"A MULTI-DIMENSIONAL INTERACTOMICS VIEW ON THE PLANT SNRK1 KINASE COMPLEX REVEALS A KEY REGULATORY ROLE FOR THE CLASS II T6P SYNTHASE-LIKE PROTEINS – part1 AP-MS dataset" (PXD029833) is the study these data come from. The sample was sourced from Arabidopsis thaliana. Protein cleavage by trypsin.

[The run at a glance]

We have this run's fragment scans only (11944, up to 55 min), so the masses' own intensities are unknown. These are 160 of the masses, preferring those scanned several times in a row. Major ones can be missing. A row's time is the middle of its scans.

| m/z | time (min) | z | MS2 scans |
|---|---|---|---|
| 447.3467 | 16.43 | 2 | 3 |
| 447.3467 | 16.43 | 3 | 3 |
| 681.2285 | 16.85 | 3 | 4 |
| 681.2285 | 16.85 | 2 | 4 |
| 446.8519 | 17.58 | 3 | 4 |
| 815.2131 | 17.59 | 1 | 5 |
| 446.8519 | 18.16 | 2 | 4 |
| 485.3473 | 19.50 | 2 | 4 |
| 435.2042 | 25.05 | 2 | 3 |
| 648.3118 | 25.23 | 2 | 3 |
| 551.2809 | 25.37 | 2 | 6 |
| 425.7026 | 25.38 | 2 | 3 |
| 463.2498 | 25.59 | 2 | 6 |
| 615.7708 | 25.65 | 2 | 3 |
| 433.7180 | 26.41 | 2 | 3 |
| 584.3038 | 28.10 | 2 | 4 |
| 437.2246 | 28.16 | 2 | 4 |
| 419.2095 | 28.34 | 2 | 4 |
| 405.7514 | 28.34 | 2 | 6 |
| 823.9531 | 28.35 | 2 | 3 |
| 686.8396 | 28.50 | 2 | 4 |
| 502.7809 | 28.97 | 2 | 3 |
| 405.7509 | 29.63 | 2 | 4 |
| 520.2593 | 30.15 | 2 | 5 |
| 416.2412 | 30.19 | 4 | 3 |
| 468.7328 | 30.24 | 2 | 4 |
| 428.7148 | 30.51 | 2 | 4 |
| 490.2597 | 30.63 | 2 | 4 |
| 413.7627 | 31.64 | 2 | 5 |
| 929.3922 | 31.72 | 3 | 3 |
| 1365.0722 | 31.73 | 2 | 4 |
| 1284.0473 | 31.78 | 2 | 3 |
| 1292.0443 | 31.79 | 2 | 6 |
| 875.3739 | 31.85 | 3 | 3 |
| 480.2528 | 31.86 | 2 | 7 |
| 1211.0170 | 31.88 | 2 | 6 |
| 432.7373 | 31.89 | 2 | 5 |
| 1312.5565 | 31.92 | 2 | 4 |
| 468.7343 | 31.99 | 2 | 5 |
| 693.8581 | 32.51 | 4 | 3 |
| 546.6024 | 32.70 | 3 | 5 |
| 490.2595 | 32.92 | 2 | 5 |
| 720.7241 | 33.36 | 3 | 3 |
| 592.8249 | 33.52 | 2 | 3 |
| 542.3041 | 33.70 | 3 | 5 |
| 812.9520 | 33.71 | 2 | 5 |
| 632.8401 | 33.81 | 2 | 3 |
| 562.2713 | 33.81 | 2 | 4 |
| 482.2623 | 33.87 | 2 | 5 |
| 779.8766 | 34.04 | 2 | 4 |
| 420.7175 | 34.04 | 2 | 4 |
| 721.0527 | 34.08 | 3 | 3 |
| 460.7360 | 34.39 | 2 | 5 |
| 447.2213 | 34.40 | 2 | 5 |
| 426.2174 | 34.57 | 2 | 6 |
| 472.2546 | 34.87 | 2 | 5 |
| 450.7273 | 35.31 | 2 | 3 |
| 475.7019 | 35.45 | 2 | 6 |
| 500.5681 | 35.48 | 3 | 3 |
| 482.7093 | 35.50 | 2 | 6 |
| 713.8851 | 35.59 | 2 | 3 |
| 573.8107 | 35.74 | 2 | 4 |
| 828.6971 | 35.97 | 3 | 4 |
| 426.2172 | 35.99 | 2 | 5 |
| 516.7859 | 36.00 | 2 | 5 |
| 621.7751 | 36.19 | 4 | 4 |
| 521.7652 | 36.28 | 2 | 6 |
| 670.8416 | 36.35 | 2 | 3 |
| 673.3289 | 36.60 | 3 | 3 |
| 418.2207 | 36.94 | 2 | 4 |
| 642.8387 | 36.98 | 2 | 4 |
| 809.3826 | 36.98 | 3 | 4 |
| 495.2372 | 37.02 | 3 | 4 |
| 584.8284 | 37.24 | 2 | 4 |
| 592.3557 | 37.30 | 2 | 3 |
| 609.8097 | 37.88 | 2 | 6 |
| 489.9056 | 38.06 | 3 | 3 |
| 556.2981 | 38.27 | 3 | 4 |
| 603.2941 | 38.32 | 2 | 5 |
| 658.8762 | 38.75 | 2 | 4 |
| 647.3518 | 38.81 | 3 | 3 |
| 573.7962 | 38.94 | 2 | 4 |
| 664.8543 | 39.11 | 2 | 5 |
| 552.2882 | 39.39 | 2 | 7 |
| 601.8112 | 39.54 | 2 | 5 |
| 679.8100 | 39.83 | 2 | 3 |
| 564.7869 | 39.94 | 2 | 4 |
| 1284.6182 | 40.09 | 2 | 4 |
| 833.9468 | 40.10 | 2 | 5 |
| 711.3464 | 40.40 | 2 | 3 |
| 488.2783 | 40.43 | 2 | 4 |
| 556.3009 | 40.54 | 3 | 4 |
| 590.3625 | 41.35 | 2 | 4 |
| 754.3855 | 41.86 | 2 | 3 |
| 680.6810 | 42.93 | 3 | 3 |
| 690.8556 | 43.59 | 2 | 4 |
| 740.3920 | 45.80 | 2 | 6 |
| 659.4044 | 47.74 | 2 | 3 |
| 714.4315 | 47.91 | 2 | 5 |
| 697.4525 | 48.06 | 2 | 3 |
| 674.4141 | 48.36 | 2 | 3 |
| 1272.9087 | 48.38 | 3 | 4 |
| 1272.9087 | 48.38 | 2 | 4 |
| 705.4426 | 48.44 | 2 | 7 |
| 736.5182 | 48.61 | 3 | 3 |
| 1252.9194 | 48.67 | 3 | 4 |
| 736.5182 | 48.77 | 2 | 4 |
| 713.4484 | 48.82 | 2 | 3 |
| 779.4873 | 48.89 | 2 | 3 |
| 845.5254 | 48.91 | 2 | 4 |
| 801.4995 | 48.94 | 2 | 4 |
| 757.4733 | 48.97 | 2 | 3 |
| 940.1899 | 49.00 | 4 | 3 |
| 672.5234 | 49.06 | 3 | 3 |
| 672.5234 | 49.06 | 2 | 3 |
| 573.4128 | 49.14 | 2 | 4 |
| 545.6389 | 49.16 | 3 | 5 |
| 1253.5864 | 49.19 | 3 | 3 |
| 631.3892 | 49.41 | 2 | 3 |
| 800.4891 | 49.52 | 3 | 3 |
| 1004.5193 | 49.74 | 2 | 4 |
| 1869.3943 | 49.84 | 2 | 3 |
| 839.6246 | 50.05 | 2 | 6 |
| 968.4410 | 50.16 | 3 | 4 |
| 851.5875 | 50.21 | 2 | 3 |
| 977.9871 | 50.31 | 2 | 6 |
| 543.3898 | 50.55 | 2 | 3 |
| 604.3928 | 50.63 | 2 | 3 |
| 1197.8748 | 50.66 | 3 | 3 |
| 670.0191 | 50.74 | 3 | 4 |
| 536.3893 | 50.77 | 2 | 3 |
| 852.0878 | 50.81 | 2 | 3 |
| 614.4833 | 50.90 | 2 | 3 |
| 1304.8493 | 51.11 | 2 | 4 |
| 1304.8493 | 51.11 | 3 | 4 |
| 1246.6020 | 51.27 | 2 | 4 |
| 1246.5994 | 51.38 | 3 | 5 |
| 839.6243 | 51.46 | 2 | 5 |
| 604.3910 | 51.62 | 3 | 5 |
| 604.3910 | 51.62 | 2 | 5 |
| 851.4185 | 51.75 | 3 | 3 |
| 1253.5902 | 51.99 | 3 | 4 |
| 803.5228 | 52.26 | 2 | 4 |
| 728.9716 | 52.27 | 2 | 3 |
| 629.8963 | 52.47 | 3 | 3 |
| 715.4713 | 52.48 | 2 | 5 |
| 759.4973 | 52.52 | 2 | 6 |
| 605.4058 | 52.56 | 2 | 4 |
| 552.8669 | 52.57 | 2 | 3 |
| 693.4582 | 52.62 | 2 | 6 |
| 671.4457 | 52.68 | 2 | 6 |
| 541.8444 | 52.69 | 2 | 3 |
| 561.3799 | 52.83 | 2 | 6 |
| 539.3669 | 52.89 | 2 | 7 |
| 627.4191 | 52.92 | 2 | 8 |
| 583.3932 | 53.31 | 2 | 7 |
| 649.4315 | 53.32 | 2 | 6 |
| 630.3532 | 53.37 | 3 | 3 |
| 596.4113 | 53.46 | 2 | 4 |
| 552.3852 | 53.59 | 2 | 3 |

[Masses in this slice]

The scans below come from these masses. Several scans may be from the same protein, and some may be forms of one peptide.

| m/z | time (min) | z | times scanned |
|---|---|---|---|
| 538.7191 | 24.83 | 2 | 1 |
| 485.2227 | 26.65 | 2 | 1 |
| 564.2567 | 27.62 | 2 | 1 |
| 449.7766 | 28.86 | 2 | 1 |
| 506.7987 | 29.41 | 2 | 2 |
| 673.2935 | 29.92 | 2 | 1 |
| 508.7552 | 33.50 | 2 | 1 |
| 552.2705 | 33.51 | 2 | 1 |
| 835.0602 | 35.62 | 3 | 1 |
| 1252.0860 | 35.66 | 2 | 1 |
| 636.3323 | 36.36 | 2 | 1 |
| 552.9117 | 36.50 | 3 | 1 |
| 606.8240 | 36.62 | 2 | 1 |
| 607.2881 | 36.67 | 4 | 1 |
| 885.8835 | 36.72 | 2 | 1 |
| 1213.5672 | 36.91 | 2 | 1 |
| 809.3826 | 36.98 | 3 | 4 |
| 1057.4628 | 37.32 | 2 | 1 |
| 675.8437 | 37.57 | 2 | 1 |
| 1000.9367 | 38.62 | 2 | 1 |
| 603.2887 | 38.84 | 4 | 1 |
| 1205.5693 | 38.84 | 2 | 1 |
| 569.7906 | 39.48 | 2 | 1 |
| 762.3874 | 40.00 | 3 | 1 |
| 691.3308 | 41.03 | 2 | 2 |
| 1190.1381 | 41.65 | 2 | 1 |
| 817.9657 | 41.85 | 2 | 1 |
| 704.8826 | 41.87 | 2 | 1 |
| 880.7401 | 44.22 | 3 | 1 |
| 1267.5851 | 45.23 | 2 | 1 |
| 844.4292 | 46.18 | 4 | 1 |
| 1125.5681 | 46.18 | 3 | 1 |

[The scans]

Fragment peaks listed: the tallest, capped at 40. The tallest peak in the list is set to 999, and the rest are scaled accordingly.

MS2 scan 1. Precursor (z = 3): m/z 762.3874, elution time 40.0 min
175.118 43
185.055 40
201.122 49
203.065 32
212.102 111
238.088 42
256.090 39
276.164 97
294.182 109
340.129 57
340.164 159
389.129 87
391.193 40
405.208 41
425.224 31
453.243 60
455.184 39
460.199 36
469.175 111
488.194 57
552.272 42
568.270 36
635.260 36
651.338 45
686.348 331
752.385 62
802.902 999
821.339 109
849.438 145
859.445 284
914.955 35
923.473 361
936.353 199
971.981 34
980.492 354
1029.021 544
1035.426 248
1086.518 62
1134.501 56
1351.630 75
Sequence: IDPNQIPRPGSSSSPTVFETR
Conf.: 99%
Other contenders: -
From: Protein transport protein SEC24 C (SEC24C, Q9M081)
Matched peaks:
m/z 175.118: y1
m/z 201.122: a2
m/z 212.102: int PN
m/z 276.164: y2
m/z 405.208: y3
m/z 425.224: y7^2
m/z 453.243: int PNQI
m/z 455.184: int DPNQ
m/z 552.272: y4
m/z 568.270: b5
m/z 651.338: y5
m/z 686.348: y19^3
m/z 752.385: y6
m/z 802.902: y15^2
m/z 849.438: y7
m/z 859.445: y16^2
m/z 914.955: y17-NH3^2
m/z 923.473: y17^2
m/z 971.981: y18-NH3^2
m/z 980.492: y18^2
m/z 1029.021: y19^2
m/z 1086.518: y20^2
m/z 1351.630: y13

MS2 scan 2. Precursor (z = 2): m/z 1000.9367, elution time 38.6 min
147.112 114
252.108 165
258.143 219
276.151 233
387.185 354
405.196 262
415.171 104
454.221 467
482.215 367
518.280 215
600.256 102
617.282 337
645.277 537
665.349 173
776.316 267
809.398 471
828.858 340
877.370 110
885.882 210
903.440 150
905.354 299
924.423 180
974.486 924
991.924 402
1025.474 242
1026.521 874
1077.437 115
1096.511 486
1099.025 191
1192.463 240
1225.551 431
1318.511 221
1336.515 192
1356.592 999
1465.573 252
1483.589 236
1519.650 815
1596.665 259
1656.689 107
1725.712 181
Sequence: VMNHYMEATDGSFIEEK
Conf.: 99%
Other contenders: -
From: Probable alpha,alpha-trehalose-phosphate synthase [UDP-forming] 11 (TPS11, Q9ZV48)
Matched peaks:
m/z 147.112: y1
m/z 252.108: int NH
m/z 258.143: y2-H2O
m/z 276.151: y2
m/z 387.185: y3-H2O
m/z 405.196: y3
m/z 415.171: int NHY
m/z 454.221: a4
m/z 482.215: b4
m/z 518.280: y4
m/z 617.282: a5
m/z 645.277: b5
m/z 665.349: y5
m/z 776.316: b6
m/z 809.398: y7
m/z 828.858: y14^2
m/z 877.370: y15-NH3^2
m/z 885.882: y15^2
m/z 905.354: b7
m/z 924.423: y8
m/z 991.924: p-H2O^2
m/z 1025.474: y9
m/z 1077.437: b9
m/z 1096.511: y10
m/z 1192.463: b10
m/z 1225.551: y11
m/z 1318.511: b12-H2O
m/z 1336.515: b12
m/z 1356.592: y12
m/z 1465.573: b13-H2O
m/z 1483.589: b13
m/z 1519.650: y13
m/z 1596.665: b14
m/z 1656.689: y14
m/z 1725.712: b15

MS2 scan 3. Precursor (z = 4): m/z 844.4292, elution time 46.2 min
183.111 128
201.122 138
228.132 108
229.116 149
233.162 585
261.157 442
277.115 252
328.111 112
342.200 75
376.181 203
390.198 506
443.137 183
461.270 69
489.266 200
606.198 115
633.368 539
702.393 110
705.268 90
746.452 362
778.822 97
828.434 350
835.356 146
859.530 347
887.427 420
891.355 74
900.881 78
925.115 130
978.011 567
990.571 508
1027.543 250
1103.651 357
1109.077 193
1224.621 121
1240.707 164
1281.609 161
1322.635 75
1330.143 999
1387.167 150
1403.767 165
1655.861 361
Sequence: IFEVLNPDDDYVWIHDYHLMILPTFLR
Conf.: 99%
Other contenders: -
From: Probable alpha,alpha-trehalose-phosphate synthase [UDP-forming] 11 (TPS11, Q9ZV48)
Matched peaks:
m/z 201.122: int EV-CO
m/z 228.132: int LN
m/z 229.116: int EV
m/z 233.162: a2
m/z 261.157: b2
m/z 277.115: int FE
m/z 328.111: int PDD
m/z 342.200: int EVL
m/z 376.181: int FEV
m/z 390.198: b3
m/z 443.137: int PDDD
m/z 461.270: a4
m/z 489.266: b4
m/z 606.198: int PDDDY
m/z 633.368: y5
m/z 702.393: y11^2
m/z 705.268: int PDDDYV
m/z 746.452: y6
m/z 828.434: y13^2
m/z 859.530: y7
m/z 925.115: y22^3
m/z 978.011: y15^2
m/z 990.571: y8
m/z 1027.543: y16^2
m/z 1103.651: y9
m/z 1109.077: y17^2
m/z 1240.707: y10
m/z 1281.609: y20^2
m/z 1330.143: y21^2
m/z 1387.167: y22^2
m/z 1403.767: y11
m/z 1655.861: y13

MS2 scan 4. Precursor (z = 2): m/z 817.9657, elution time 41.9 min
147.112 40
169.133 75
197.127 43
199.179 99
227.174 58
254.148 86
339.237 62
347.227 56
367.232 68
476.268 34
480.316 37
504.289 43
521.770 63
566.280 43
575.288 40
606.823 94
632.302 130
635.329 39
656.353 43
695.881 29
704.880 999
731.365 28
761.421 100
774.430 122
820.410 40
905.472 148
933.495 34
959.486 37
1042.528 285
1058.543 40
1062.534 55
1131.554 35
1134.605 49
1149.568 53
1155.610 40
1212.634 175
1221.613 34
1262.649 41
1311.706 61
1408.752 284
Sequence: ILPVGIHMGQIESIK
Conf.: 99%
Other contenders: -
From: Probable alpha,alpha-trehalose-phosphate synthase [UDP-forming] 11 (TPS11, Q9ZV48)
Matched peaks:
m/z 147.112: y1
m/z 169.133: int PV-CO
m/z 197.127: int PV
m/z 199.179: a2
m/z 227.174: b2
m/z 254.148: int PVG
m/z 347.227: y3
m/z 367.232: int LPVG
m/z 476.268: y4
m/z 480.316: b5
m/z 504.289: int PVGIH
m/z 521.770: y9^2
m/z 606.823: y11^2
m/z 635.329: int PVGIHM
m/z 656.353: y12^2
m/z 695.881: y13-H2O^2
m/z 704.880: y13^2
m/z 761.421: y14^2
m/z 774.430: y7
m/z 905.472: y8
m/z 1042.528: y9
m/z 1155.610: y10
m/z 1212.634: y11
m/z 1311.706: y12
m/z 1408.752: y13

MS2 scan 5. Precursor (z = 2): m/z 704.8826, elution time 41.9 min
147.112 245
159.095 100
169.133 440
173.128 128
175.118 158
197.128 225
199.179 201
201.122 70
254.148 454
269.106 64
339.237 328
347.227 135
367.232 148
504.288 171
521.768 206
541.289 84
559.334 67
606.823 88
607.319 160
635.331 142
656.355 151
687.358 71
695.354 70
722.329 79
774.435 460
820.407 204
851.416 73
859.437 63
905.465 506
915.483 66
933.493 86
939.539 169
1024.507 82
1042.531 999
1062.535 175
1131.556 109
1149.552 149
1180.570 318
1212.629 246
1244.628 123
Against scan 4, this peptide measures about 226.17 Da lighter. The peaks in common include scan 4's y3, y7, y8, y9, y9^2, y11, y11^2 and y12^2. Shifted by that mass: that scan's b5 to 254.148 (b3 here).
Sequence: PVGIHMGQIESIK
Conf.: 99%
Other contenders: -
From: Probable alpha,alpha-trehalose-phosphate synthase [UDP-forming] 11 (TPS11, Q9ZV48)
Matched peaks:
m/z 147.112: y1
m/z 169.133: a2
m/z 173.128: int SI-CO
m/z 197.128: b2
m/z 201.122: int SI
m/z 254.148: b3
m/z 269.106: int HM
m/z 339.237: a4
m/z 347.227: y3
m/z 367.232: b4
m/z 504.288: b5
m/z 521.768: y9^2
m/z 606.823: y11^2
m/z 635.331: b6
m/z 656.355: y12^2
m/z 774.435: y7
m/z 820.407: b8
m/z 905.465: y8
m/z 915.483: b9-H2O
m/z 933.493: b9
m/z 1042.531: y9
m/z 1062.535: b10
m/z 1131.556: b11-H2O
m/z 1212.629: y11
m/z 1244.628: b12-H2O

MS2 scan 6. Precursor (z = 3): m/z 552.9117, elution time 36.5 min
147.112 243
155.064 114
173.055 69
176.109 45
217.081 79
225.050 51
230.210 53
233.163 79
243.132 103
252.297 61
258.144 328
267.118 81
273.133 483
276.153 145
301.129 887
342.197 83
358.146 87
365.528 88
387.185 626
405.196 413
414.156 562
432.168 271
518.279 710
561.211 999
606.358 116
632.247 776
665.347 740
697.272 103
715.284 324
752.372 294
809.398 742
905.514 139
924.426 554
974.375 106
Relative to scan 2, this peptide measures about 344.15 Da lighter. The peaks in common include scan 2's y1, y2, y3, y4, y5, y7 and y8. Moved by the same mass: that scan's b5 to 301.129 (b2 here), b6 to 432.168 (b3 here), b7 to 561.211 (b4 here), y10 to 752.372 (y6 here).
Sequence: HYMEATDGSFIEEK
Conf.: 99%
Other contenders: -
From: Probable alpha,alpha-trehalose-phosphate synthase [UDP-forming] 11 (TPS11, Q9ZV48)
Matched peaks:
m/z 147.112: y1
m/z 173.055: int DG
m/z 217.081: int TD
m/z 243.132: int IE
m/z 258.144: y2-H2O
m/z 273.133: a2
m/z 276.153: y2
m/z 301.129: b2
m/z 358.146: b6-H2O^2
m/z 387.185: y3-H2O
m/z 405.196: y3
m/z 414.156: b3-H2O
m/z 432.168: b3
m/z 518.279: y4
m/z 561.211: b4
m/z 632.247: b5
m/z 665.347: y5
m/z 715.284: b6-H2O
m/z 752.372: y6
m/z 809.398: y7
m/z 924.426: y8

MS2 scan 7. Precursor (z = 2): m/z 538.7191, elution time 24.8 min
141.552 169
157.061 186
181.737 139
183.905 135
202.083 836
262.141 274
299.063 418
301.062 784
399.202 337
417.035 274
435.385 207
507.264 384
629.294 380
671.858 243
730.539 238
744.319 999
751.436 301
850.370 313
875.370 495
Sequence: SNMDTEHDK
Conf.: 99%
Other contenders: -
From: GYF domain-containing protein (C24_LOCUS2709, A0A5S9W2N9)
Matched peaks:
m/z 202.083: b2
m/z 262.141: y2
m/z 399.202: y3
m/z 629.294: y5
m/z 744.319: y6
m/z 875.370: y7

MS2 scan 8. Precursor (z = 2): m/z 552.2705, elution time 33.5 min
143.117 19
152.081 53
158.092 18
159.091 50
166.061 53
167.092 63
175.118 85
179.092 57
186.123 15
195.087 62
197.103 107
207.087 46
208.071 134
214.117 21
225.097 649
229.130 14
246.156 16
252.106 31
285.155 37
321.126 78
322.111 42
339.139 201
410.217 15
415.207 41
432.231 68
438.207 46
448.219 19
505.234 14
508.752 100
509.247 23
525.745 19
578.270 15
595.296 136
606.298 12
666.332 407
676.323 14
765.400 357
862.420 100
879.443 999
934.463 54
Sequence: SHNVAYWAR
Conf.: 99%
Other contenders: -
From: Probable alpha,alpha-trehalose-phosphate synthase [UDP-forming] 11 (TPS11, Q9ZV48)
Matched peaks:
m/z 158.092: y1-NH3
m/z 159.091: Imm-W
m/z 175.118: y1
m/z 186.123: int NV-CO
m/z 197.103: a2
m/z 207.087: b2-H2O
m/z 214.117: int NV
m/z 225.097: b2
m/z 229.130: y2-NH3
m/z 246.156: y2
m/z 252.106: int HN
m/z 285.155: int NVA
m/z 321.126: b3-H2O
m/z 322.111: b3-NH3
m/z 339.139: b3
m/z 415.207: y3-NH3
m/z 432.231: y3
m/z 438.207: b4
m/z 448.219: int NVAY
m/z 508.752: y8^2
m/z 509.247: b5
m/z 578.270: y4-NH3
m/z 595.296: y4
m/z 666.332: y5
m/z 765.400: y6
m/z 862.420: y7-NH3
m/z 879.443: y7

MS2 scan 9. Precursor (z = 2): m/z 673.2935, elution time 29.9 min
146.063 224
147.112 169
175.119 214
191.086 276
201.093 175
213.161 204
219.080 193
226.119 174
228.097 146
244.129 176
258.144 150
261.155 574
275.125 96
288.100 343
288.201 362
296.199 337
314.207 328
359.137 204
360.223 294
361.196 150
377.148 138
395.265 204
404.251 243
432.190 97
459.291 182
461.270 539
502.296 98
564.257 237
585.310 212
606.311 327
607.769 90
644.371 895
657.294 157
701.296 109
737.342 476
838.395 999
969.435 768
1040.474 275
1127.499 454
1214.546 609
Sequence: MSSAMTMSDKEK
Conf.: 99%
Other contenders: -
From: Probable alpha,alpha-trehalose-phosphate synthase [UDP-forming] 11 (TPS11, Q9ZV48)
Matched peaks:
m/z 147.112: y1
m/z 191.086: a2
m/z 219.080: b2
m/z 244.129: int DK
m/z 258.144: y2-H2O
m/z 288.100: b3-H2O
m/z 359.137: b4-H2O
m/z 377.148: b4
m/z 404.251: y3
m/z 564.257: y10^2
m/z 606.311: y5
m/z 607.769: y11^2
m/z 737.342: y6
m/z 838.395: y7
m/z 969.435: y8
m/z 1040.474: y9
m/z 1127.499: y10
m/z 1214.546: y11

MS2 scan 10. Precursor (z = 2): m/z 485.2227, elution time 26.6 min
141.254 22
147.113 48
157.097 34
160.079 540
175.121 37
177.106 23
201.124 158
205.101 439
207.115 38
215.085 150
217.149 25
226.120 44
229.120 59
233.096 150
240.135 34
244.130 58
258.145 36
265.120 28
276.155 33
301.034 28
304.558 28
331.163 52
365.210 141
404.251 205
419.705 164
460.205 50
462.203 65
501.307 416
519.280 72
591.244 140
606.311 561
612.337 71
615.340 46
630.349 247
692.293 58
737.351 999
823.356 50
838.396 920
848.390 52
Compared with scan 9, this peptide measures about 376.14 Da lighter. Recurring here: that scan's y1, y3, y5, y6 and y7. Moved by the same mass, divided by the ion's charge: that scan's y11^2 to 419.705 (y7^2 here).
Sequence: MTMSDKEK
Conf.: 99%
Other contenders: -
From: Probable alpha,alpha-trehalose-phosphate synthase [UDP-forming] 11 (TPS11, Q9ZV48)
Matched peaks:
m/z 147.113: y1
m/z 205.101: a2
m/z 215.085: b2-H2O
m/z 233.096: b2
m/z 244.130: int DK
m/z 258.145: y2-H2O
m/z 276.155: y2
m/z 331.163: int SDK
m/z 404.251: y3
m/z 419.705: y7^2
m/z 460.205: int SDKE
m/z 462.203: int MSDK
m/z 519.280: y4
m/z 606.311: y5
m/z 737.351: y6
m/z 838.396: y7

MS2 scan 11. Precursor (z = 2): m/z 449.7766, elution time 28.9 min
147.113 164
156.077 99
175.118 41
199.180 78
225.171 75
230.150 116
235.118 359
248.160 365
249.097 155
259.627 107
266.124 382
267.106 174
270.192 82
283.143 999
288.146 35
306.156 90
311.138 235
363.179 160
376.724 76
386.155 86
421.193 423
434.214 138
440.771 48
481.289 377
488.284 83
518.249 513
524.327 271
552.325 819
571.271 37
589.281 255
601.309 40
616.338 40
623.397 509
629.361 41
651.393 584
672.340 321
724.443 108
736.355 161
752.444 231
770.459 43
Sequence: RIPNAVTK
Conf.: 98%
Other contenders: -
From: Probable alpha,alpha-trehalose-phosphate synthase [UDP-forming] 11 (TPS11, Q9ZV48)
Matched peaks:
m/z 147.113: y1
m/z 230.150: y2-H2O
m/z 248.160: y2
m/z 270.192: b2
m/z 376.724: b7^2
m/z 440.771: p-H2O^2
m/z 481.289: b4
m/z 524.327: a5
m/z 552.325: b5
m/z 623.397: a6
m/z 629.361: y6
m/z 651.393: b6
m/z 724.443: a7
m/z 752.444: b7

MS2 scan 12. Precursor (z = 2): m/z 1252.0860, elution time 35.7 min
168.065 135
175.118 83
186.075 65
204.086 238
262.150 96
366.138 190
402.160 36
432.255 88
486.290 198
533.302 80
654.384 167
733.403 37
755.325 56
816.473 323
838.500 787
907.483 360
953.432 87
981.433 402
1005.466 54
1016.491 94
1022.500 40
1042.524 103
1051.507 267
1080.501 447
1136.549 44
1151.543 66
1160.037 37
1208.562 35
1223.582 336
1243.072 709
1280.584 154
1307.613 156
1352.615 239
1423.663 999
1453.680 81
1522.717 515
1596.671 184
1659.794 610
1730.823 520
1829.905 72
Sequence: ANSEAGGSVAHVAESNDSSSLTGISR
Conf.: 99%
Other contenders: -
From: GYF domain-containing protein (C24_LOCUS2709, A0A5S9W2N9)
Matched peaks:
m/z 175.118: y1
m/z 262.150: y2
m/z 402.160: b4
m/z 432.255: y4
m/z 533.302: y5
m/z 755.325: b9-H2O
m/z 907.483: y9
m/z 981.433: b11
m/z 1022.500: y10
m/z 1051.507: y22^2
m/z 1080.501: b12
m/z 1136.549: y11
m/z 1151.543: b13
m/z 1223.582: y12
m/z 1243.072: p-H2O^2
m/z 1280.584: b14
m/z 1352.615: y13
m/z 1423.663: y14
m/z 1522.717: y15
m/z 1596.671: b17
m/z 1659.794: y16
m/z 1730.823: y17
m/z 1829.905: y18

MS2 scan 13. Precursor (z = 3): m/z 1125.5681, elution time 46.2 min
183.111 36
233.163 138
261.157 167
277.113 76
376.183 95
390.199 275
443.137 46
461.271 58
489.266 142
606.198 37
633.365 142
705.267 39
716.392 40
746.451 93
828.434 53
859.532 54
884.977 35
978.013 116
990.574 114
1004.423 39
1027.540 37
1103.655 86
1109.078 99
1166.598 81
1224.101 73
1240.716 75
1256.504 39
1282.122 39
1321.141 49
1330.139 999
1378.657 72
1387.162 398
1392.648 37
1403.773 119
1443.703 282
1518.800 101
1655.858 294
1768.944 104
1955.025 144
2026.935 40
The same neutral mass as scan 3, in a different charge state and at about the same time. Recurring here: that scan's y11, y13, y13^2, y15^2, y16^2, y17^2, y21^2 and y22^2.
Sequence: IFEVLNPDDDYVWIHDYHLMILPTFLR
Conf.: 99%
Other contenders: -
From: Probable alpha,alpha-trehalose-phosphate synthase [UDP-forming] 11 (TPS11, Q9ZV48)
Matched peaks:
m/z 233.163: a2
m/z 261.157: b2
m/z 277.113: int FE
m/z 376.183: int FEV
m/z 390.199: b3
m/z 443.137: int PDDD
m/z 461.271: a4
m/z 489.266: b4
m/z 606.198: int PDDDY
m/z 633.365: y5
m/z 705.267: int PDDDYV
m/z 716.392: b6
m/z 746.451: y6
m/z 828.434: y13^2
m/z 859.532: y7
m/z 884.977: y14^2
m/z 978.013: y15^2
m/z 990.574: y8
m/z 1027.540: y16^2
m/z 1103.655: y9
m/z 1109.078: y17^2
m/z 1166.598: y18^2
m/z 1224.101: y19^2
m/z 1240.716: y10
m/z 1321.141: y21-H2O^2
m/z 1330.139: y21^2
m/z 1378.657: y22-NH3^2
m/z 1387.162: y22^2
m/z 1403.773: y11
m/z 1443.703: y23^2
m/z 1518.800: y12
m/z 1655.858: y13
m/z 1768.944: y14
m/z 1955.025: y15

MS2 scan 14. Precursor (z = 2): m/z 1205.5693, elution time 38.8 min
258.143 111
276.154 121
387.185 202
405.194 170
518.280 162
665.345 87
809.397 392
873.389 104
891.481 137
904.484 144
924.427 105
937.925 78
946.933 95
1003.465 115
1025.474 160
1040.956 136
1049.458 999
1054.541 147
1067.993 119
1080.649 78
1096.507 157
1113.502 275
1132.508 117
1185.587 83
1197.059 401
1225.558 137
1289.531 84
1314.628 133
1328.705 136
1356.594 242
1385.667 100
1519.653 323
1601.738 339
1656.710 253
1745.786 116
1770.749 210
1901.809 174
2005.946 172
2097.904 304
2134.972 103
Against scan 2, this peptide measures about 409.27 Da heavier. Shared peaks include scan 2's y7, y8, y9, y10, y11, y12, y13 and y14. Moved by the same mass: that scan's b4 to 891.481 (b8 here), b5 to 1054.541 (b9 here), b6 to 1185.587 (b10 here), b7 to 1314.628 (b11 here), b10 to 1601.738 (b14 here).
Sequence: IAKPVMNHYMEATDGSFIEEK
Conf.: 99%
Other contenders: -
From: Probable alpha,alpha-trehalose-phosphate synthase [UDP-forming] 11 (TPS11, Q9ZV48)
Matched peaks:
m/z 258.143: y2-H2O
m/z 276.154: y2
m/z 387.185: y3-H2O
m/z 405.194: y3
m/z 518.280: y4
m/z 665.345: y5
m/z 809.397: y7
m/z 873.389: b16^2
m/z 891.481: b8
m/z 924.427: y8
m/z 937.925: b17-H2O^2
m/z 946.933: b17^2
m/z 1003.465: b18^2
m/z 1025.474: y9
m/z 1040.956: y18-NH3^2
m/z 1049.458: y18^2
m/z 1054.541: b9
m/z 1067.993: b19^2
m/z 1096.507: y10
m/z 1113.502: y19^2
m/z 1132.508: b20^2
m/z 1185.587: b10
m/z 1197.059: p-NH3^2
m/z 1225.558: y11
m/z 1314.628: b11
m/z 1356.594: y12
m/z 1385.667: b12
m/z 1519.653: y13
m/z 1601.738: b14
m/z 1656.710: y14
m/z 1745.786: b16
m/z 1770.749: y15
m/z 1901.809: y16
m/z 2005.946: b18
m/z 2097.904: y18
m/z 2134.972: b19

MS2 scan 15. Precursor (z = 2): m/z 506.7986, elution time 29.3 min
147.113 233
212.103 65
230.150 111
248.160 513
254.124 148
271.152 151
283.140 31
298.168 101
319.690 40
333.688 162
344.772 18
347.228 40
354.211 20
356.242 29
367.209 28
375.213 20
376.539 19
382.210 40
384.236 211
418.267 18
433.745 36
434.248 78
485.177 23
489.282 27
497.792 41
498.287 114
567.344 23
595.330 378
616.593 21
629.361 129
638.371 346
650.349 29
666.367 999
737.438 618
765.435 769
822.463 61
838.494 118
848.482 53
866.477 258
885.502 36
Against scan 11, this peptide measures about 114.04 Da heavier. Recurring here: scan 11's y1, y2 and y6. Shifted by that mass: that scan's b2 to 384.236 (b3 here), b4 to 595.330 (b5 here), b5 to 666.367 (b6 here), b6 to 765.435 (b7 here), b7 to 866.477 (b8 here).
Sequence: NRIPNAVTK
Conf.: 99%
Other contenders: -
From: Probable alpha,alpha-trehalose-phosphate synthase [UDP-forming] 11 (TPS11, Q9ZV48)
Matched peaks:
m/z 147.113: y1
m/z 212.103: int PN
m/z 230.150: y2-H2O
m/z 248.160: y2
m/z 254.124: b2-NH3
m/z 271.152: b2
m/z 283.140: int PNA
m/z 298.168: b5^2
m/z 333.688: b6^2
m/z 347.228: y3
m/z 356.242: a3
m/z 367.209: b3-NH3
m/z 382.210: int PNAV
m/z 384.236: b3
m/z 418.267: y4
m/z 433.745: b8^2
m/z 497.792: p-H2O^2
m/z 498.287: p-NH3^2
m/z 595.330: b5
m/z 629.361: y6
m/z 638.371: a6
m/z 666.367: b6
m/z 737.438: a7
m/z 765.435: b7
m/z 838.494: a8
m/z 866.477: b8

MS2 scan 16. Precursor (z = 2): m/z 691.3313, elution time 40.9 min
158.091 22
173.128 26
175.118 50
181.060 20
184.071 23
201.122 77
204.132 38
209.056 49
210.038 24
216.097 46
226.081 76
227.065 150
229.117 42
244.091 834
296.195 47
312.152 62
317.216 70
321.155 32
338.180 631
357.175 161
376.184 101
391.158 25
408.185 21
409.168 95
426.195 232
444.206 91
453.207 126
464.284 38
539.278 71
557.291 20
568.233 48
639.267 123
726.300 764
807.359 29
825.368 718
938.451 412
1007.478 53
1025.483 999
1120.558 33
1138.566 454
Sequence: DQLSLVSADDYR
Conf.: 99%
Other contenders: -
From: Probable alpha,alpha-trehalose-phosphate synthase [UDP-forming] 11 (TPS11, Q9ZV48)
Matched peaks:
m/z 158.091: y1-NH3
m/z 173.128: int LS-CO
m/z 175.118: y1
m/z 201.122: int LS
m/z 216.097: a2
m/z 226.081: b2-H2O
m/z 227.065: b2-NH3
m/z 244.091: b2
m/z 321.155: y2-NH3
m/z 338.180: y2
m/z 357.175: b3
m/z 426.195: b4-H2O
m/z 444.206: b4
m/z 453.207: y3
m/z 539.278: b5-H2O
m/z 557.291: b5
m/z 568.233: y4
m/z 639.267: y5
m/z 726.300: y6
m/z 807.359: y7-H2O
m/z 825.368: y7
m/z 938.451: y8
m/z 1007.478: y9-H2O
m/z 1025.483: y9
m/z 1120.558: y10-H2O
m/z 1138.566: y10

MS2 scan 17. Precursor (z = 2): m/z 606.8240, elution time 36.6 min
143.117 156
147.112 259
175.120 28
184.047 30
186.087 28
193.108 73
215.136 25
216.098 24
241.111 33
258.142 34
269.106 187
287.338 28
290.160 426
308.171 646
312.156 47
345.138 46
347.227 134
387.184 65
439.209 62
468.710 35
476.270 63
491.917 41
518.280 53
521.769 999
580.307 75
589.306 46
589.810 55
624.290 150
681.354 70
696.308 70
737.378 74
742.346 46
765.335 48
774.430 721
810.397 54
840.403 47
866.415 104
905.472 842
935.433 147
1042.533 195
Compared with scan 5, the neutral mass is about 196.12 Da lighter. Shared peaks include that scan's y1, y3, y7, y8, y9 and y9^2. Shifted by that mass: scan 5's b5 to 308.171 (b3 here), b6 to 439.209 (b4 here), b8 to 624.290 (b6 here), b9 to 737.378 (b7 here), b10 to 866.415 (b8 here).
Sequence: GIHMGQIESIK
Conf.: 99%
Other contenders: -
From: Probable alpha,alpha-trehalose-phosphate synthase [UDP-forming] 11 (TPS11, Q9ZV48)
Matched peaks:
m/z 143.117: a2
m/z 147.112: y1
m/z 186.087: int GQ
m/z 241.111: int HM-CO
m/z 269.106: int HM
m/z 290.160: b3-H2O
m/z 308.171: b3
m/z 347.227: y3
m/z 439.209: b4
m/z 468.710: b9-NH3^2
m/z 476.270: y4
m/z 521.769: y9^2
m/z 624.290: b6
m/z 737.378: b7
m/z 774.430: y7
m/z 866.415: b8
m/z 905.472: y8
m/z 935.433: b9-H2O
m/z 1042.533: y9

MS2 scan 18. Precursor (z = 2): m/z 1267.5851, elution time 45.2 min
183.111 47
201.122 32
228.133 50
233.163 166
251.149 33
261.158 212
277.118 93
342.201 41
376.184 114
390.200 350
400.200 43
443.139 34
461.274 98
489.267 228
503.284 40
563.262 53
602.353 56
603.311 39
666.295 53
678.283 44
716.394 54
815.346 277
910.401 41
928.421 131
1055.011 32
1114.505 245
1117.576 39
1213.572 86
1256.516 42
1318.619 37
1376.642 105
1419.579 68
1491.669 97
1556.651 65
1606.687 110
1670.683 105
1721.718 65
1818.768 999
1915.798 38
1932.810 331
Relative to scan 13, the neutral mass is about 840.53 Da lighter. Shared peaks include that scan's b2, b3, b4 and b6. Moved by the same mass: scan 13's y10 to 400.200 (y3 here), y12 to 678.283 (y5 here), y13 to 815.346 (y6 here), y14 to 928.421 (y7 here), y15 to 1114.505 (y8 here).
Sequence: IFEVLNPDDDYVWIHDYHLM
Conf.: 99%
Other contenders: -
From: Probable alpha,alpha-trehalose-phosphate synthase [UDP-forming] 11 (TPS11, Q9ZV48)
Matched peaks:
m/z 228.133: int LN
m/z 233.163: a2
m/z 251.149: int IH
m/z 261.158: b2
m/z 277.118: int FE
m/z 342.201: int EVL
m/z 376.184: int FEV
m/z 390.200: b3
m/z 400.200: y3
m/z 443.139: int PDDD
m/z 461.274: a4
m/z 489.267: b4
m/z 563.262: y4
m/z 602.353: b5
m/z 678.283: y5
m/z 716.394: b6
m/z 815.346: y6
m/z 928.421: y7
m/z 1114.505: y8
m/z 1213.572: y9
m/z 1376.642: y10
m/z 1491.669: y11
m/z 1606.687: y12
m/z 1721.718: y13
m/z 1818.768: y14
m/z 1915.798: y15-NH3
m/z 1932.810: y15

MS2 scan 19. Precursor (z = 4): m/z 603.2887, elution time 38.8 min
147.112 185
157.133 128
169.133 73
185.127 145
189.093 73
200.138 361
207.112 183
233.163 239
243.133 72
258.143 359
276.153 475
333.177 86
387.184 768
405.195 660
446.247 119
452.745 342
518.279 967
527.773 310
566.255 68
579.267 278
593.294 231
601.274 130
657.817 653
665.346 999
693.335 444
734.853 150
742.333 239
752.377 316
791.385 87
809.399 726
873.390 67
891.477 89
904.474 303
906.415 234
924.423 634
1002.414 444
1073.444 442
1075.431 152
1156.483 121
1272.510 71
Same neutral mass as scan 14, at another charge and at about the same time. Shared peaks include scan 14's b8, b16^2, y2, y3, y4, y5, y7 and y8.
Sequence: IAKPVMNHYMEATDGSFIEEK
Conf.: 99%
Other contenders: -
From: Probable alpha,alpha-trehalose-phosphate synthase [UDP-forming] 11 (TPS11, Q9ZV48)
Matched peaks:
m/z 147.112: y1
m/z 157.133: a2
m/z 185.127: b2
m/z 200.138: int AK
m/z 243.133: int IE
m/z 258.143: y2-H2O
m/z 276.153: y2
m/z 333.177: y5^2
m/z 387.184: y3-H2O
m/z 405.195: y3
m/z 446.247: b8^2
m/z 518.279: y4
m/z 527.773: b9^2
m/z 579.267: int PVMNH
m/z 593.294: b10^2
m/z 657.817: b11^2
m/z 665.346: y5
m/z 693.335: b12^2
m/z 734.853: b13-H2O^2
m/z 742.333: int PVMNHY
m/z 752.377: y6
m/z 791.385: y7-H2O
m/z 809.399: y7
m/z 873.390: b16^2
m/z 891.477: b8
m/z 906.415: y8-H2O
m/z 924.423: y8

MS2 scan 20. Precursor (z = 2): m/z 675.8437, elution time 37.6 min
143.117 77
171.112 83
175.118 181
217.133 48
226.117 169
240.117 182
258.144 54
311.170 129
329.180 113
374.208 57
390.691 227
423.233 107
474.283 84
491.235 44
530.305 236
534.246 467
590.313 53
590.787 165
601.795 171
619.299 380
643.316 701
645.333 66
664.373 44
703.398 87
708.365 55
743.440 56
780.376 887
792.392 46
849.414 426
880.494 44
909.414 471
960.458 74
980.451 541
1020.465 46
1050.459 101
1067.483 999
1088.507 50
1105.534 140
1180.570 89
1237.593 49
Sequence: LGISAEHGYFTR
Conf.: 99%
Other contenders: -
From: Probable alpha,alpha-trehalose-phosphate synthase [UDP-forming] 11 (TPS11, Q9ZV48)
Matched peaks:
m/z 143.117: a2
m/z 171.112: b2
m/z 175.118: y1
m/z 258.144: int GIS
m/z 329.180: int GISA
m/z 390.691: y6^2
m/z 423.233: y3
m/z 534.246: y9^2
m/z 590.787: y10^2
m/z 619.299: y11^2
m/z 643.316: y5
m/z 708.365: b7
m/z 780.376: y6
m/z 909.414: y7
m/z 980.451: y8
m/z 1050.459: y9-NH3
m/z 1067.483: y9
m/z 1180.570: y10
m/z 1237.593: y11

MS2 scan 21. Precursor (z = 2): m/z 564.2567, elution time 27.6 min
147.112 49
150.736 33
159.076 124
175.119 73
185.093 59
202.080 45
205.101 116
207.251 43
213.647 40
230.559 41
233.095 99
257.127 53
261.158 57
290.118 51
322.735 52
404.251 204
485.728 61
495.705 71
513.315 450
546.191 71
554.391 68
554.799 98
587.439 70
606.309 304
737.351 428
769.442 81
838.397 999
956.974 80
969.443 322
Against scan 10, the neutral mass is about 158.07 Da heavier. Recurring here: scan 10's y1, y3, y5, y6 and y7.
Sequence: SAMTMSDKEK
Conf.: 99%
Other contenders: -
From: Probable alpha,alpha-trehalose-phosphate synthase [UDP-forming] 11 (TPS11, Q9ZV48)
Matched peaks:
m/z 147.112: y1
m/z 159.076: b2
m/z 205.101: int MT-CO
m/z 233.095: int MT
m/z 290.118: b3
m/z 404.251: y3
m/z 606.309: y5
m/z 737.351: y6
m/z 838.397: y7
m/z 969.443: y8

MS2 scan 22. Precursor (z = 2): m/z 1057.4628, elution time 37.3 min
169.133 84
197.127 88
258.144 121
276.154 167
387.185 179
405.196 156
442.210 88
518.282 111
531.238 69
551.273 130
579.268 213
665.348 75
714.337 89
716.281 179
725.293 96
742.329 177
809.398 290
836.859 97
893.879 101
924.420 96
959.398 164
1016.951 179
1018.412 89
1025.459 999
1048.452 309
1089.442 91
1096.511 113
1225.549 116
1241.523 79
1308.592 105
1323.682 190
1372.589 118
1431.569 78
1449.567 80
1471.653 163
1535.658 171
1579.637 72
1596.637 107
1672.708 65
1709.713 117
Against scan 2, the neutral mass is about 113.05 Da heavier. Recurring here: that scan's y2, y3, y4, y5, y7, y8, y10 and y11. Moved by the same mass: that scan's b7 to 1018.412 (b8 here), b12 to 1449.567 (b13 here), b13 to 1596.637 (b14 here), b14 to 1709.713 (b15 here).
Sequence: PVMNHYM(ox)EATDGSFIEEK
Conf.: 99%
Other contenders: -
From: Probable alpha,alpha-trehalose-phosphate synthase [UDP-forming] 11 (TPS11, Q9ZV48)
Matched peaks:
m/z 169.133: a2
m/z 197.127: b2
m/z 258.144: y2-H2O
m/z 276.154: y2
m/z 387.185: y3-H2O
m/z 405.196: y3
m/z 442.210: b4
m/z 518.282: y4
m/z 551.273: a5
m/z 579.268: b5
m/z 665.348: y5
m/z 714.337: a6
m/z 716.281: b13-H2O^2
m/z 725.293: b13^2
m/z 742.329: b6
m/z 809.398: y7
m/z 836.859: y14^2
m/z 893.879: y15^2
m/z 924.420: y8
m/z 959.398: y16^2
m/z 1018.412: b8
m/z 1025.459: p-CH4SO^2
m/z 1048.452: p-H2O^2
m/z 1089.442: b9
m/z 1096.511: y10
m/z 1225.549: y11
m/z 1241.523: b11-CH4SO
m/z 1308.592: y12-CH4SO
m/z 1372.589: y12
m/z 1431.569: b13-H2O
m/z 1449.567: b13
m/z 1471.653: y13-CH4SO
m/z 1535.658: y13
m/z 1596.637: b14
m/z 1672.708: y14
m/z 1709.713: b15

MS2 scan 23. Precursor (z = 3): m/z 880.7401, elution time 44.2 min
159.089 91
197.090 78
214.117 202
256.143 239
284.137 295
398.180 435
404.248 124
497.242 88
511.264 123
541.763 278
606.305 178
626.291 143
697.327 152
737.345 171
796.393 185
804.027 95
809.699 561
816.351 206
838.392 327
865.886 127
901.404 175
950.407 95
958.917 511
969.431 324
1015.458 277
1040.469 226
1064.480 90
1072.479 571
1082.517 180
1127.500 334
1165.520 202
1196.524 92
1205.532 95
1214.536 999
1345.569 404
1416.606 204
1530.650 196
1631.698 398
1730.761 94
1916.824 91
Relative to scan 9, this peptide measures about 1294.63 Da heavier. Shared peaks include that scan's y3, y5, y6, y7, y8, y9, y10 and y11.
Sequence: VNPWNIDAVTNAMSSAMTMSDKEK
Conf.: 99%
Other contenders: -
From: Probable alpha,alpha-trehalose-phosphate synthase [UDP-forming] 11 (TPS11, Q9ZV48)
Matched peaks:
m/z 159.089: Imm-W
m/z 197.090: b2-NH3
m/z 214.117: b2
m/z 256.143: int PW-CO
m/z 284.137: int PW
m/z 398.180: int NPW
m/z 404.248: y3
m/z 511.264: int PWNI
m/z 606.305: y5
m/z 626.291: int PWNID
m/z 697.327: int PWNIDA
m/z 737.345: y6
m/z 809.699: y22^3
m/z 816.351: y15^2
m/z 838.392: y7
m/z 865.886: y16^2
m/z 901.404: y17^2
m/z 950.407: y18-NH3^2
m/z 958.917: y18^2
m/z 969.431: y8
m/z 1015.458: y19^2
m/z 1040.469: y9
m/z 1072.479: y20^2
m/z 1127.500: y10
m/z 1165.520: y21^2
m/z 1196.524: y11-H2O
m/z 1205.532: y22-NH3^2
m/z 1214.536: y11
m/z 1345.569: y12
m/z 1416.606: y13
m/z 1530.650: y14
m/z 1631.698: y15
m/z 1730.761: y16
m/z 1916.824: y18

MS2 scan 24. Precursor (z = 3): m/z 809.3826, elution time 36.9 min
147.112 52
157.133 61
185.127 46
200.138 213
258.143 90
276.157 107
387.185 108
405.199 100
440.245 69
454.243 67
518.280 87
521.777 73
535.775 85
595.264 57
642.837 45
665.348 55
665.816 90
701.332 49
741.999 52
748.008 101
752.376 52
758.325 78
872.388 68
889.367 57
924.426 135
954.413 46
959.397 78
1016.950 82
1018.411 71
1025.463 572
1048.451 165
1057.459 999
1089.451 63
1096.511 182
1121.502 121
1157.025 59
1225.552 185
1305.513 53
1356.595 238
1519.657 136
Compared with scan 19, the neutral mass is about 16.00 Da heavier. Recurring here: scan 19's b2, y1, y2, y3, y4, y5, y6 and y8. Shifted by that mass, divided by the ion's charge: that scan's b8^2 to 454.243, b9^2 to 535.775, b11^2 to 665.816, b12^2 to 701.332.
Sequence: IAKPVM(ox)NHYMEATDGSFIEEK
Conf.: 99%
Other contenders: -
From: Probable alpha,alpha-trehalose-phosphate synthase [UDP-forming] 11 (TPS11, Q9ZV48)
Matched peaks:
m/z 147.112: y1
m/z 157.133: a2
m/z 185.127: b2
m/z 200.138: int AK
m/z 258.143: y2-H2O
m/z 276.157: y2
m/z 387.185: y3-H2O
m/z 405.199: y3
m/z 454.243: b8^2
m/z 518.280: y4
m/z 535.775: b9^2
m/z 595.264: int PVM(ox)NH
m/z 665.348: y5
m/z 665.816: b11^2
m/z 701.332: b12^2
m/z 748.008: y19^3
m/z 752.376: y6
m/z 758.325: int PVM(ox)NHY
m/z 872.388: b16-H2O^2
m/z 924.426: y8
m/z 959.397: y16^2
m/z 1025.463: y9
m/z 1048.451: y18-H2O^2
m/z 1057.459: y18^2
m/z 1096.511: y10
m/z 1121.502: y19^2
m/z 1157.025: y20^2
m/z 1225.552: y11
m/z 1356.595: y12
m/z 1519.657: y13

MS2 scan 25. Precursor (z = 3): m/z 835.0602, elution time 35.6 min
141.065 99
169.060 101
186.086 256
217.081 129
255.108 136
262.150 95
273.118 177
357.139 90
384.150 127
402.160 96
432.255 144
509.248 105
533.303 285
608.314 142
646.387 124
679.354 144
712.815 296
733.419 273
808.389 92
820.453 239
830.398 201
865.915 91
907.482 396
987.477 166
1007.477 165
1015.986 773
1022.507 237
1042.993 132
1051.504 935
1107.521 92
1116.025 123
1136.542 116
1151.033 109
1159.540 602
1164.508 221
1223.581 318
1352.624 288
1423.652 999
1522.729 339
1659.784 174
The same neutral mass as scan 12, at another charge and at about the same time. Recurring here: that scan's y10, y11, y12, y13, y14, y15, y16 and y22^2.
Sequence: ANSEAGGSVAHVAESNDSSSLTGISR
Conf.: 99%
Other contenders: -
From: GYF domain-containing protein (C24_LOCUS2709, A0A5S9W2N9)
Matched peaks:
m/z 169.060: b2-NH3
m/z 186.086: b2
m/z 217.081: int SE
m/z 255.108: b3-H2O
m/z 262.150: y2
m/z 273.118: b3
m/z 384.150: b4-H2O
m/z 402.160: b4
m/z 432.255: y4
m/z 533.303: y5
m/z 646.387: y6
m/z 733.419: y7
m/z 820.453: y8
m/z 830.398: y16^2
m/z 865.915: y17^2
m/z 907.482: y9
m/z 987.477: y20^2
m/z 1007.477: y21-NH3^2
m/z 1015.986: y21^2
m/z 1022.507: y10
m/z 1042.993: y22-NH3^2
m/z 1051.504: y22^2
m/z 1107.521: y23-NH3^2
m/z 1116.025: y23^2
m/z 1136.542: y11
m/z 1151.033: y24-NH3^2
m/z 1159.540: y24^2
m/z 1223.581: y12
m/z 1352.624: y13
m/z 1423.652: y14
m/z 1522.729: y15
m/z 1659.784: y16

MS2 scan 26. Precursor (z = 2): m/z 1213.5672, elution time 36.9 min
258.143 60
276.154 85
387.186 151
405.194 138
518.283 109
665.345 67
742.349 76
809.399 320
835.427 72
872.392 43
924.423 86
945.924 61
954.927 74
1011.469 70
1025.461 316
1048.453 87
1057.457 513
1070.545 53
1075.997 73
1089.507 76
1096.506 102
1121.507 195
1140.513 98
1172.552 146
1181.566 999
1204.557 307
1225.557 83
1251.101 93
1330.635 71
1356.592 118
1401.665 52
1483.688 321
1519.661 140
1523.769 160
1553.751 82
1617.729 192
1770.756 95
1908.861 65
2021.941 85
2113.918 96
Same neutral mass as scan 24, at another charge and at about the same time. The peaks in common include that scan's y8, y9, y10, y11, y12, y13, y18^2 and y19^2.
Sequence: IAKPVM(ox)NHYMEATDGSFIEEK
Conf.: 99%
Other contenders: -
From: Probable alpha,alpha-trehalose-phosphate synthase [UDP-forming] 11 (TPS11, Q9ZV48)
Matched peaks:
m/z 258.143: y2-H2O
m/z 276.154: y2
m/z 387.186: y3-H2O
m/z 405.194: y3
m/z 518.283: y4
m/z 665.345: y5
m/z 809.399: y7
m/z 872.392: b16-H2O^2
m/z 924.423: y8
m/z 945.924: b17-H2O^2
m/z 954.927: b17^2
m/z 1011.469: b18^2
m/z 1025.461: y9
m/z 1048.453: y18-H2O^2
m/z 1057.457: y18^2
m/z 1070.545: b9
m/z 1075.997: b19^2
m/z 1089.507: y19-CH4SO^2
m/z 1096.506: y10
m/z 1121.507: y19^2
m/z 1140.513: b20^2
m/z 1181.566: p-CH4SO^2
m/z 1204.557: p-H2O^2
m/z 1225.557: y11
m/z 1330.635: b11
m/z 1356.592: y12
m/z 1401.665: b12
m/z 1519.661: y13
m/z 1617.729: b14
m/z 1770.756: y15
m/z 1908.861: b17
m/z 2021.941: b18
m/z 2113.918: y18

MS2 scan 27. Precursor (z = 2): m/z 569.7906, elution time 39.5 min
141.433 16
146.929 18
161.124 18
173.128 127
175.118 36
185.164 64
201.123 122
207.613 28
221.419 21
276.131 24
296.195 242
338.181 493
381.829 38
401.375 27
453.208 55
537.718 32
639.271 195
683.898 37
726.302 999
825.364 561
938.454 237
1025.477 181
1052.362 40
Compared with scan 16, the neutral mass is about 243.08 Da lighter. Recurring here: that scan's y1, y2, y3, y5, y6, y7, y8 and y9. Moved by the same mass: that scan's b4 to 201.123 (b2 here).
Sequence: LSLVSADDYR
Conf.: 99%
Other contenders: -
From: Probable alpha,alpha-trehalose-phosphate synthase [UDP-forming] 11 (TPS11, Q9ZV48)
Matched peaks:
m/z 173.128: a2
m/z 175.118: y1
m/z 201.123: b2
m/z 296.195: b3-H2O
m/z 338.181: y2
m/z 453.208: y3
m/z 639.271: y5
m/z 726.302: y6
m/z 825.364: y7
m/z 938.454: y8
m/z 1025.477: y9

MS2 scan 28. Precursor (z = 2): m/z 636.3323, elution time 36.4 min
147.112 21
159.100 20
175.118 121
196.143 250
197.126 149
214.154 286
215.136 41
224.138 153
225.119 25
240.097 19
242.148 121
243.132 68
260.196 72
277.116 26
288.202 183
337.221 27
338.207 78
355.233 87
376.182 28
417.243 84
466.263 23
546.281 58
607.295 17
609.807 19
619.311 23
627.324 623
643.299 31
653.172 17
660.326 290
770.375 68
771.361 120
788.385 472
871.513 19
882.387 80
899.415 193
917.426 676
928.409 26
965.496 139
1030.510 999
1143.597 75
Sequence: QLLEQNEELR
Conf.: 99%
Other contenders: -
From: Probable alpha,alpha-trehalose-phosphate synthase [UDP-forming] 11 (TPS11, Q9ZV48)
Matched peaks:
m/z 175.118: y1
m/z 214.154: a2
m/z 215.136: int LE-CO
m/z 224.138: b2-H2O
m/z 225.119: b2-NH3
m/z 242.148: b2
m/z 243.132: int LE
m/z 288.202: y2
m/z 337.221: b3-H2O
m/z 338.207: b3-NH3
m/z 355.233: b3
m/z 417.243: y3
m/z 466.263: b4-H2O
m/z 546.281: y4
m/z 627.324: p-H2O^2
m/z 643.299: y5-NH3
m/z 660.326: y5
m/z 770.375: y6-H2O
m/z 771.361: y6-NH3
m/z 788.385: y6
m/z 899.415: y7-H2O
m/z 917.426: y7
m/z 1030.510: y8
m/z 1143.597: y9

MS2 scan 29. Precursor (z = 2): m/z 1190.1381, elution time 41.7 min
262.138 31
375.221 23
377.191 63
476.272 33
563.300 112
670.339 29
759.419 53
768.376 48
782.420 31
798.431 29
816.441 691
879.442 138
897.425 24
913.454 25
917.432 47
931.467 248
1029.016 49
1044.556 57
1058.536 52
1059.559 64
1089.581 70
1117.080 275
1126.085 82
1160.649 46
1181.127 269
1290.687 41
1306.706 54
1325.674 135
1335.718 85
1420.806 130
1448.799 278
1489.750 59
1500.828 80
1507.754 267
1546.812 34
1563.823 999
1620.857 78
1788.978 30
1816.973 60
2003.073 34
Sequence: YGRPGGYKPIVFIN(deam)GPVSTLDK
Conf.: 99%
Other contenders: -
From: a variant or close relative of Probable alpha,alpha-trehalose-phosphate synthase [UDP-forming] 11 (TPS11, Q9ZV48)
Matched peaks:
m/z 262.138: y2
m/z 375.221: y3
m/z 377.191: b3
m/z 476.272: y4
m/z 563.300: y5
m/z 759.419: y7
m/z 782.420: b14^2
m/z 798.431: y8-H2O
m/z 816.441: y8
m/z 879.442: b8
m/z 913.454: y9-H2O
m/z 931.467: y9
m/z 1044.556: y10
m/z 1059.559: b20^2
m/z 1089.581: b10
m/z 1117.080: b21^2
m/z 1181.127: p-H2O^2
m/z 1290.687: y12
m/z 1335.718: b12
m/z 1420.806: a13
m/z 1448.799: b13
m/z 1500.828: y14
m/z 1563.823: b14
m/z 1620.857: b15
m/z 1788.978: a17
m/z 1816.973: b17
m/z 2003.073: y19

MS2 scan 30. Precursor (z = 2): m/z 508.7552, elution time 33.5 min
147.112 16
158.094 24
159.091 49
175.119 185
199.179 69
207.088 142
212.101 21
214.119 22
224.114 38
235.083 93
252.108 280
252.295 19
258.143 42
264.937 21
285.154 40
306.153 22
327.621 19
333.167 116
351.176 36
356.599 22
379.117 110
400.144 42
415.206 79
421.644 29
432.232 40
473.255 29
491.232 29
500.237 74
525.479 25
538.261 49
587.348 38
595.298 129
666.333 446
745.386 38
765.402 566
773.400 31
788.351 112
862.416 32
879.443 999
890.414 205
Compared with scan 8, the neutral mass is about 87.03 Da lighter. Recurring here: scan 8's y1, y3, y4, y5, y6 and y7. Shifted by that mass: scan 8's b3 to 252.108 (b2 here), b4 to 351.176 (b3 here).
Sequence: HNVAYWAR
Conf.: 99%
Other contenders: -
From: Probable alpha,alpha-trehalose-phosphate synthase [UDP-forming] 11 (TPS11, Q9ZV48)
Matched peaks:
m/z 158.094: y1-NH3
m/z 159.091: Imm-W
m/z 175.119: y1
m/z 214.119: int NV
m/z 224.114: a2
m/z 235.083: b2-NH3
m/z 252.108: b2
m/z 285.154: int NVA
m/z 333.167: b3-H2O
m/z 351.176: b3
m/z 415.206: y3-NH3
m/z 432.232: y3
m/z 500.237: p-NH3^2
m/z 595.298: y4
m/z 666.333: y5
m/z 765.402: y6
m/z 862.416: y7-NH3
m/z 879.443: y7

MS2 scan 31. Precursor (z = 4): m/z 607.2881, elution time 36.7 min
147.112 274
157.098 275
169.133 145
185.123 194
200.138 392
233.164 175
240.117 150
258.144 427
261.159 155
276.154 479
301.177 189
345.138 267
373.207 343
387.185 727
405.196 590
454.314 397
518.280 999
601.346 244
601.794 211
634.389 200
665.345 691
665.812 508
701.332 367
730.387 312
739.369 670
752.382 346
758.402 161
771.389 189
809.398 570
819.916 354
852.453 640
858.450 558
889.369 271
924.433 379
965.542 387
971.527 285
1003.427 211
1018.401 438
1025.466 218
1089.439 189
Same neutral mass as scan 24, at another charge and at about the same time. The peaks in common include that scan's y1, y2, y3, y4, y5, y6, y8 and y9.
Sequence: IAKPVM(ox)NHYMEATDGSFIEEK
Conf.: 55%
Other contenders: IAKPVMNHYM(ox)EATDGSFIEEK (40%)
Positional isomers that this scan does not fully resolve.
From: Probable alpha,alpha-trehalose-phosphate synthase [UDP-forming] 11 (TPS11, Q9ZV48)
Matched peaks for the first candidate:
m/z 147.112: y1
m/z 200.138: int AK
m/z 233.164: int FI-CO
m/z 258.144: y2-H2O
m/z 261.159: int FI
m/z 276.154: y2
m/z 345.138: int ATDG
m/z 387.185: y3-H2O
m/z 405.196: y3
m/z 518.280: y4
m/z 665.345: y5
m/z 665.812: b11^2
m/z 701.332: b12^2
m/z 752.382: y6
m/z 809.398: y7
m/z 924.433: y8
m/z 1025.466: y9

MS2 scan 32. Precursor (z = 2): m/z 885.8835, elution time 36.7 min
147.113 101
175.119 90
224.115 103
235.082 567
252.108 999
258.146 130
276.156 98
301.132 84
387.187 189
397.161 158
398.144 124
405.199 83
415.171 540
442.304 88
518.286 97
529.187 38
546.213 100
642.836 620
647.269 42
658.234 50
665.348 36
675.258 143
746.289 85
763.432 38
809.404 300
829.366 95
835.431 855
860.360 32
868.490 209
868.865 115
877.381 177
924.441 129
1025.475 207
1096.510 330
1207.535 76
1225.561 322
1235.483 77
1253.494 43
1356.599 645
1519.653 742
Against scan 6, this peptide measures about 114.04 Da heavier. The peaks in common include scan 6's y1, y2, y3, y4, y5, y7 and y8. Moved by the same mass: that scan's b2 to 415.171 (b3 here), b3 to 546.213 (b4 here), b4 to 675.258 (b5 here), b5 to 746.289 (b6 here).
Sequence: NHYMEATDGSFIEEK
Conf.: 99%
Other contenders: -
From: Probable alpha,alpha-trehalose-phosphate synthase [UDP-forming] 11 (TPS11, Q9ZV48)
Matched peaks:
m/z 147.113: y1
m/z 224.115: a2
m/z 235.082: b2-NH3
m/z 252.108: b2
m/z 258.146: y2-H2O
m/z 276.156: y2
m/z 301.132: int HY
m/z 387.187: y3-H2O
m/z 397.161: b3-H2O
m/z 398.144: b3-NH3
m/z 405.199: y3
m/z 415.171: b3
m/z 518.286: y4
m/z 529.187: b4-NH3
m/z 546.213: b4
m/z 658.234: b5-NH3
m/z 665.348: y5
m/z 675.258: b5
m/z 746.289: b6
m/z 809.404: y7
m/z 877.381: p-NH3^2
m/z 924.441: y8
m/z 1025.475: y9
m/z 1096.510: y10
m/z 1207.535: y11-H2O
m/z 1225.561: y11
m/z 1235.483: b11-H2O
m/z 1253.494: b11
m/z 1356.599: y12
m/z 1519.653: y13

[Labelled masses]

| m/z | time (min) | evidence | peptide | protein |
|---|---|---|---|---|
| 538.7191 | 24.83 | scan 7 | SNMDTEHDK | GYF domain-containing protein (A0A5S9W2N9) |
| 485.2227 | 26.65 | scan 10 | MTMSDKEK | TPS11 |
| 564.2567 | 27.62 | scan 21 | SAMTMSDKEK | TPS11 |
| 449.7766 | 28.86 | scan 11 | RIPNAVTK | TPS11 |
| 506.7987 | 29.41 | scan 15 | NRIPNAVTK | TPS11 |
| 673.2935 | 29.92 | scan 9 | MSSAMTMSDKEK | TPS11 |
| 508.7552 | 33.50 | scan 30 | HNVAYWAR | TPS11 |
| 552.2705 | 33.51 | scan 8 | SHNVAYWAR | TPS11 |
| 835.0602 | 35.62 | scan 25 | ANSEAGGSVAHVAESNDSSSLTGISR | GYF domain-containing protein (A0A5S9W2N9) |
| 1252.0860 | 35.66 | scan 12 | ANSEAGGSVAHVAESNDSSSLTGISR | GYF domain-containing protein (A0A5S9W2N9) |
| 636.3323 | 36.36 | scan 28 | QLLEQNEELR | TPS11 |
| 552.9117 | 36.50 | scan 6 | HYMEATDGSFIEEK | TPS11 |
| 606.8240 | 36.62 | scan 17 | GIHMGQIESIK | TPS11 |
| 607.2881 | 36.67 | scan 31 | IAKPVM(ox)NHYMEATDGSFIEEK (site uncertain) | TPS11 |
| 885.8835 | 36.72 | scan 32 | NHYMEATDGSFIEEK | TPS11 |
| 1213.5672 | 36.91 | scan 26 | IAKPVM(ox)NHYMEATDGSFIEEK | TPS11 |
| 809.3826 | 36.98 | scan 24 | IAKPVM(ox)NHYMEATDGSFIEEK | TPS11 |
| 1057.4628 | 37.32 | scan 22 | PVMNHYM(ox)EATDGSFIEEK | TPS11 |
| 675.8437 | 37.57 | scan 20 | LGISAEHGYFTR | TPS11 |
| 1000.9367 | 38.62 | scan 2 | VMNHYMEATDGSFIEEK | TPS11 |
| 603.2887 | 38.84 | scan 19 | IAKPVMNHYMEATDGSFIEEK | TPS11 |
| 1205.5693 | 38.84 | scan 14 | IAKPVMNHYMEATDGSFIEEK | TPS11 |
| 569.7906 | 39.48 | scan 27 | LSLVSADDYR | TPS11 |
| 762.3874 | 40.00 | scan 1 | IDPNQIPRPGSSSSPTVFETR | SEC24C |
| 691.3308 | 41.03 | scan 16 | DQLSLVSADDYR | TPS11 |
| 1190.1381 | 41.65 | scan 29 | YGRPGGYKPIVFIN(deam)GPVSTLDK | a variant or close relative of TPS11 |
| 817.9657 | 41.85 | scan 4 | ILPVGIHMGQIESIK | TPS11 |
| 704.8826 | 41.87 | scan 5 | PVGIHMGQIESIK | TPS11 |
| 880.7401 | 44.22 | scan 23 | VNPWNIDAVTNAMSSAMTMSDKEK | TPS11 |
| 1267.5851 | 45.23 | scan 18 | IFEVLNPDDDYVWIHDYHLM | TPS11 |
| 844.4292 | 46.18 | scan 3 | IFEVLNPDDDYVWIHDYHLMILPTFLR | TPS11 |
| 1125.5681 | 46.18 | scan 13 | IFEVLNPDDDYVWIHDYHLMILPTFLR | TPS11 |

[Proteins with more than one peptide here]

- Scans 2, 3, 4, 5, 6, 8, 9, 10, 11, 13, 14, 15, 16, 17, 18, 19, 20, 21, 22, 23, 24, 26, 27, 28, 29, 30, 31 and 32: 23 peptides of Probable alpha,alpha-trehalose-phosphate synthase [UDP-forming] 11 (TPS11, Q9ZV48) or of its close relatives.
- Scans 7, 12 and 25: 2 peptides of GYF domain-containing protein (C24_LOCUS2709, A0A5S9W2N9). These scans cover residues 556-581 and 1137-1145 of its 1492 residues.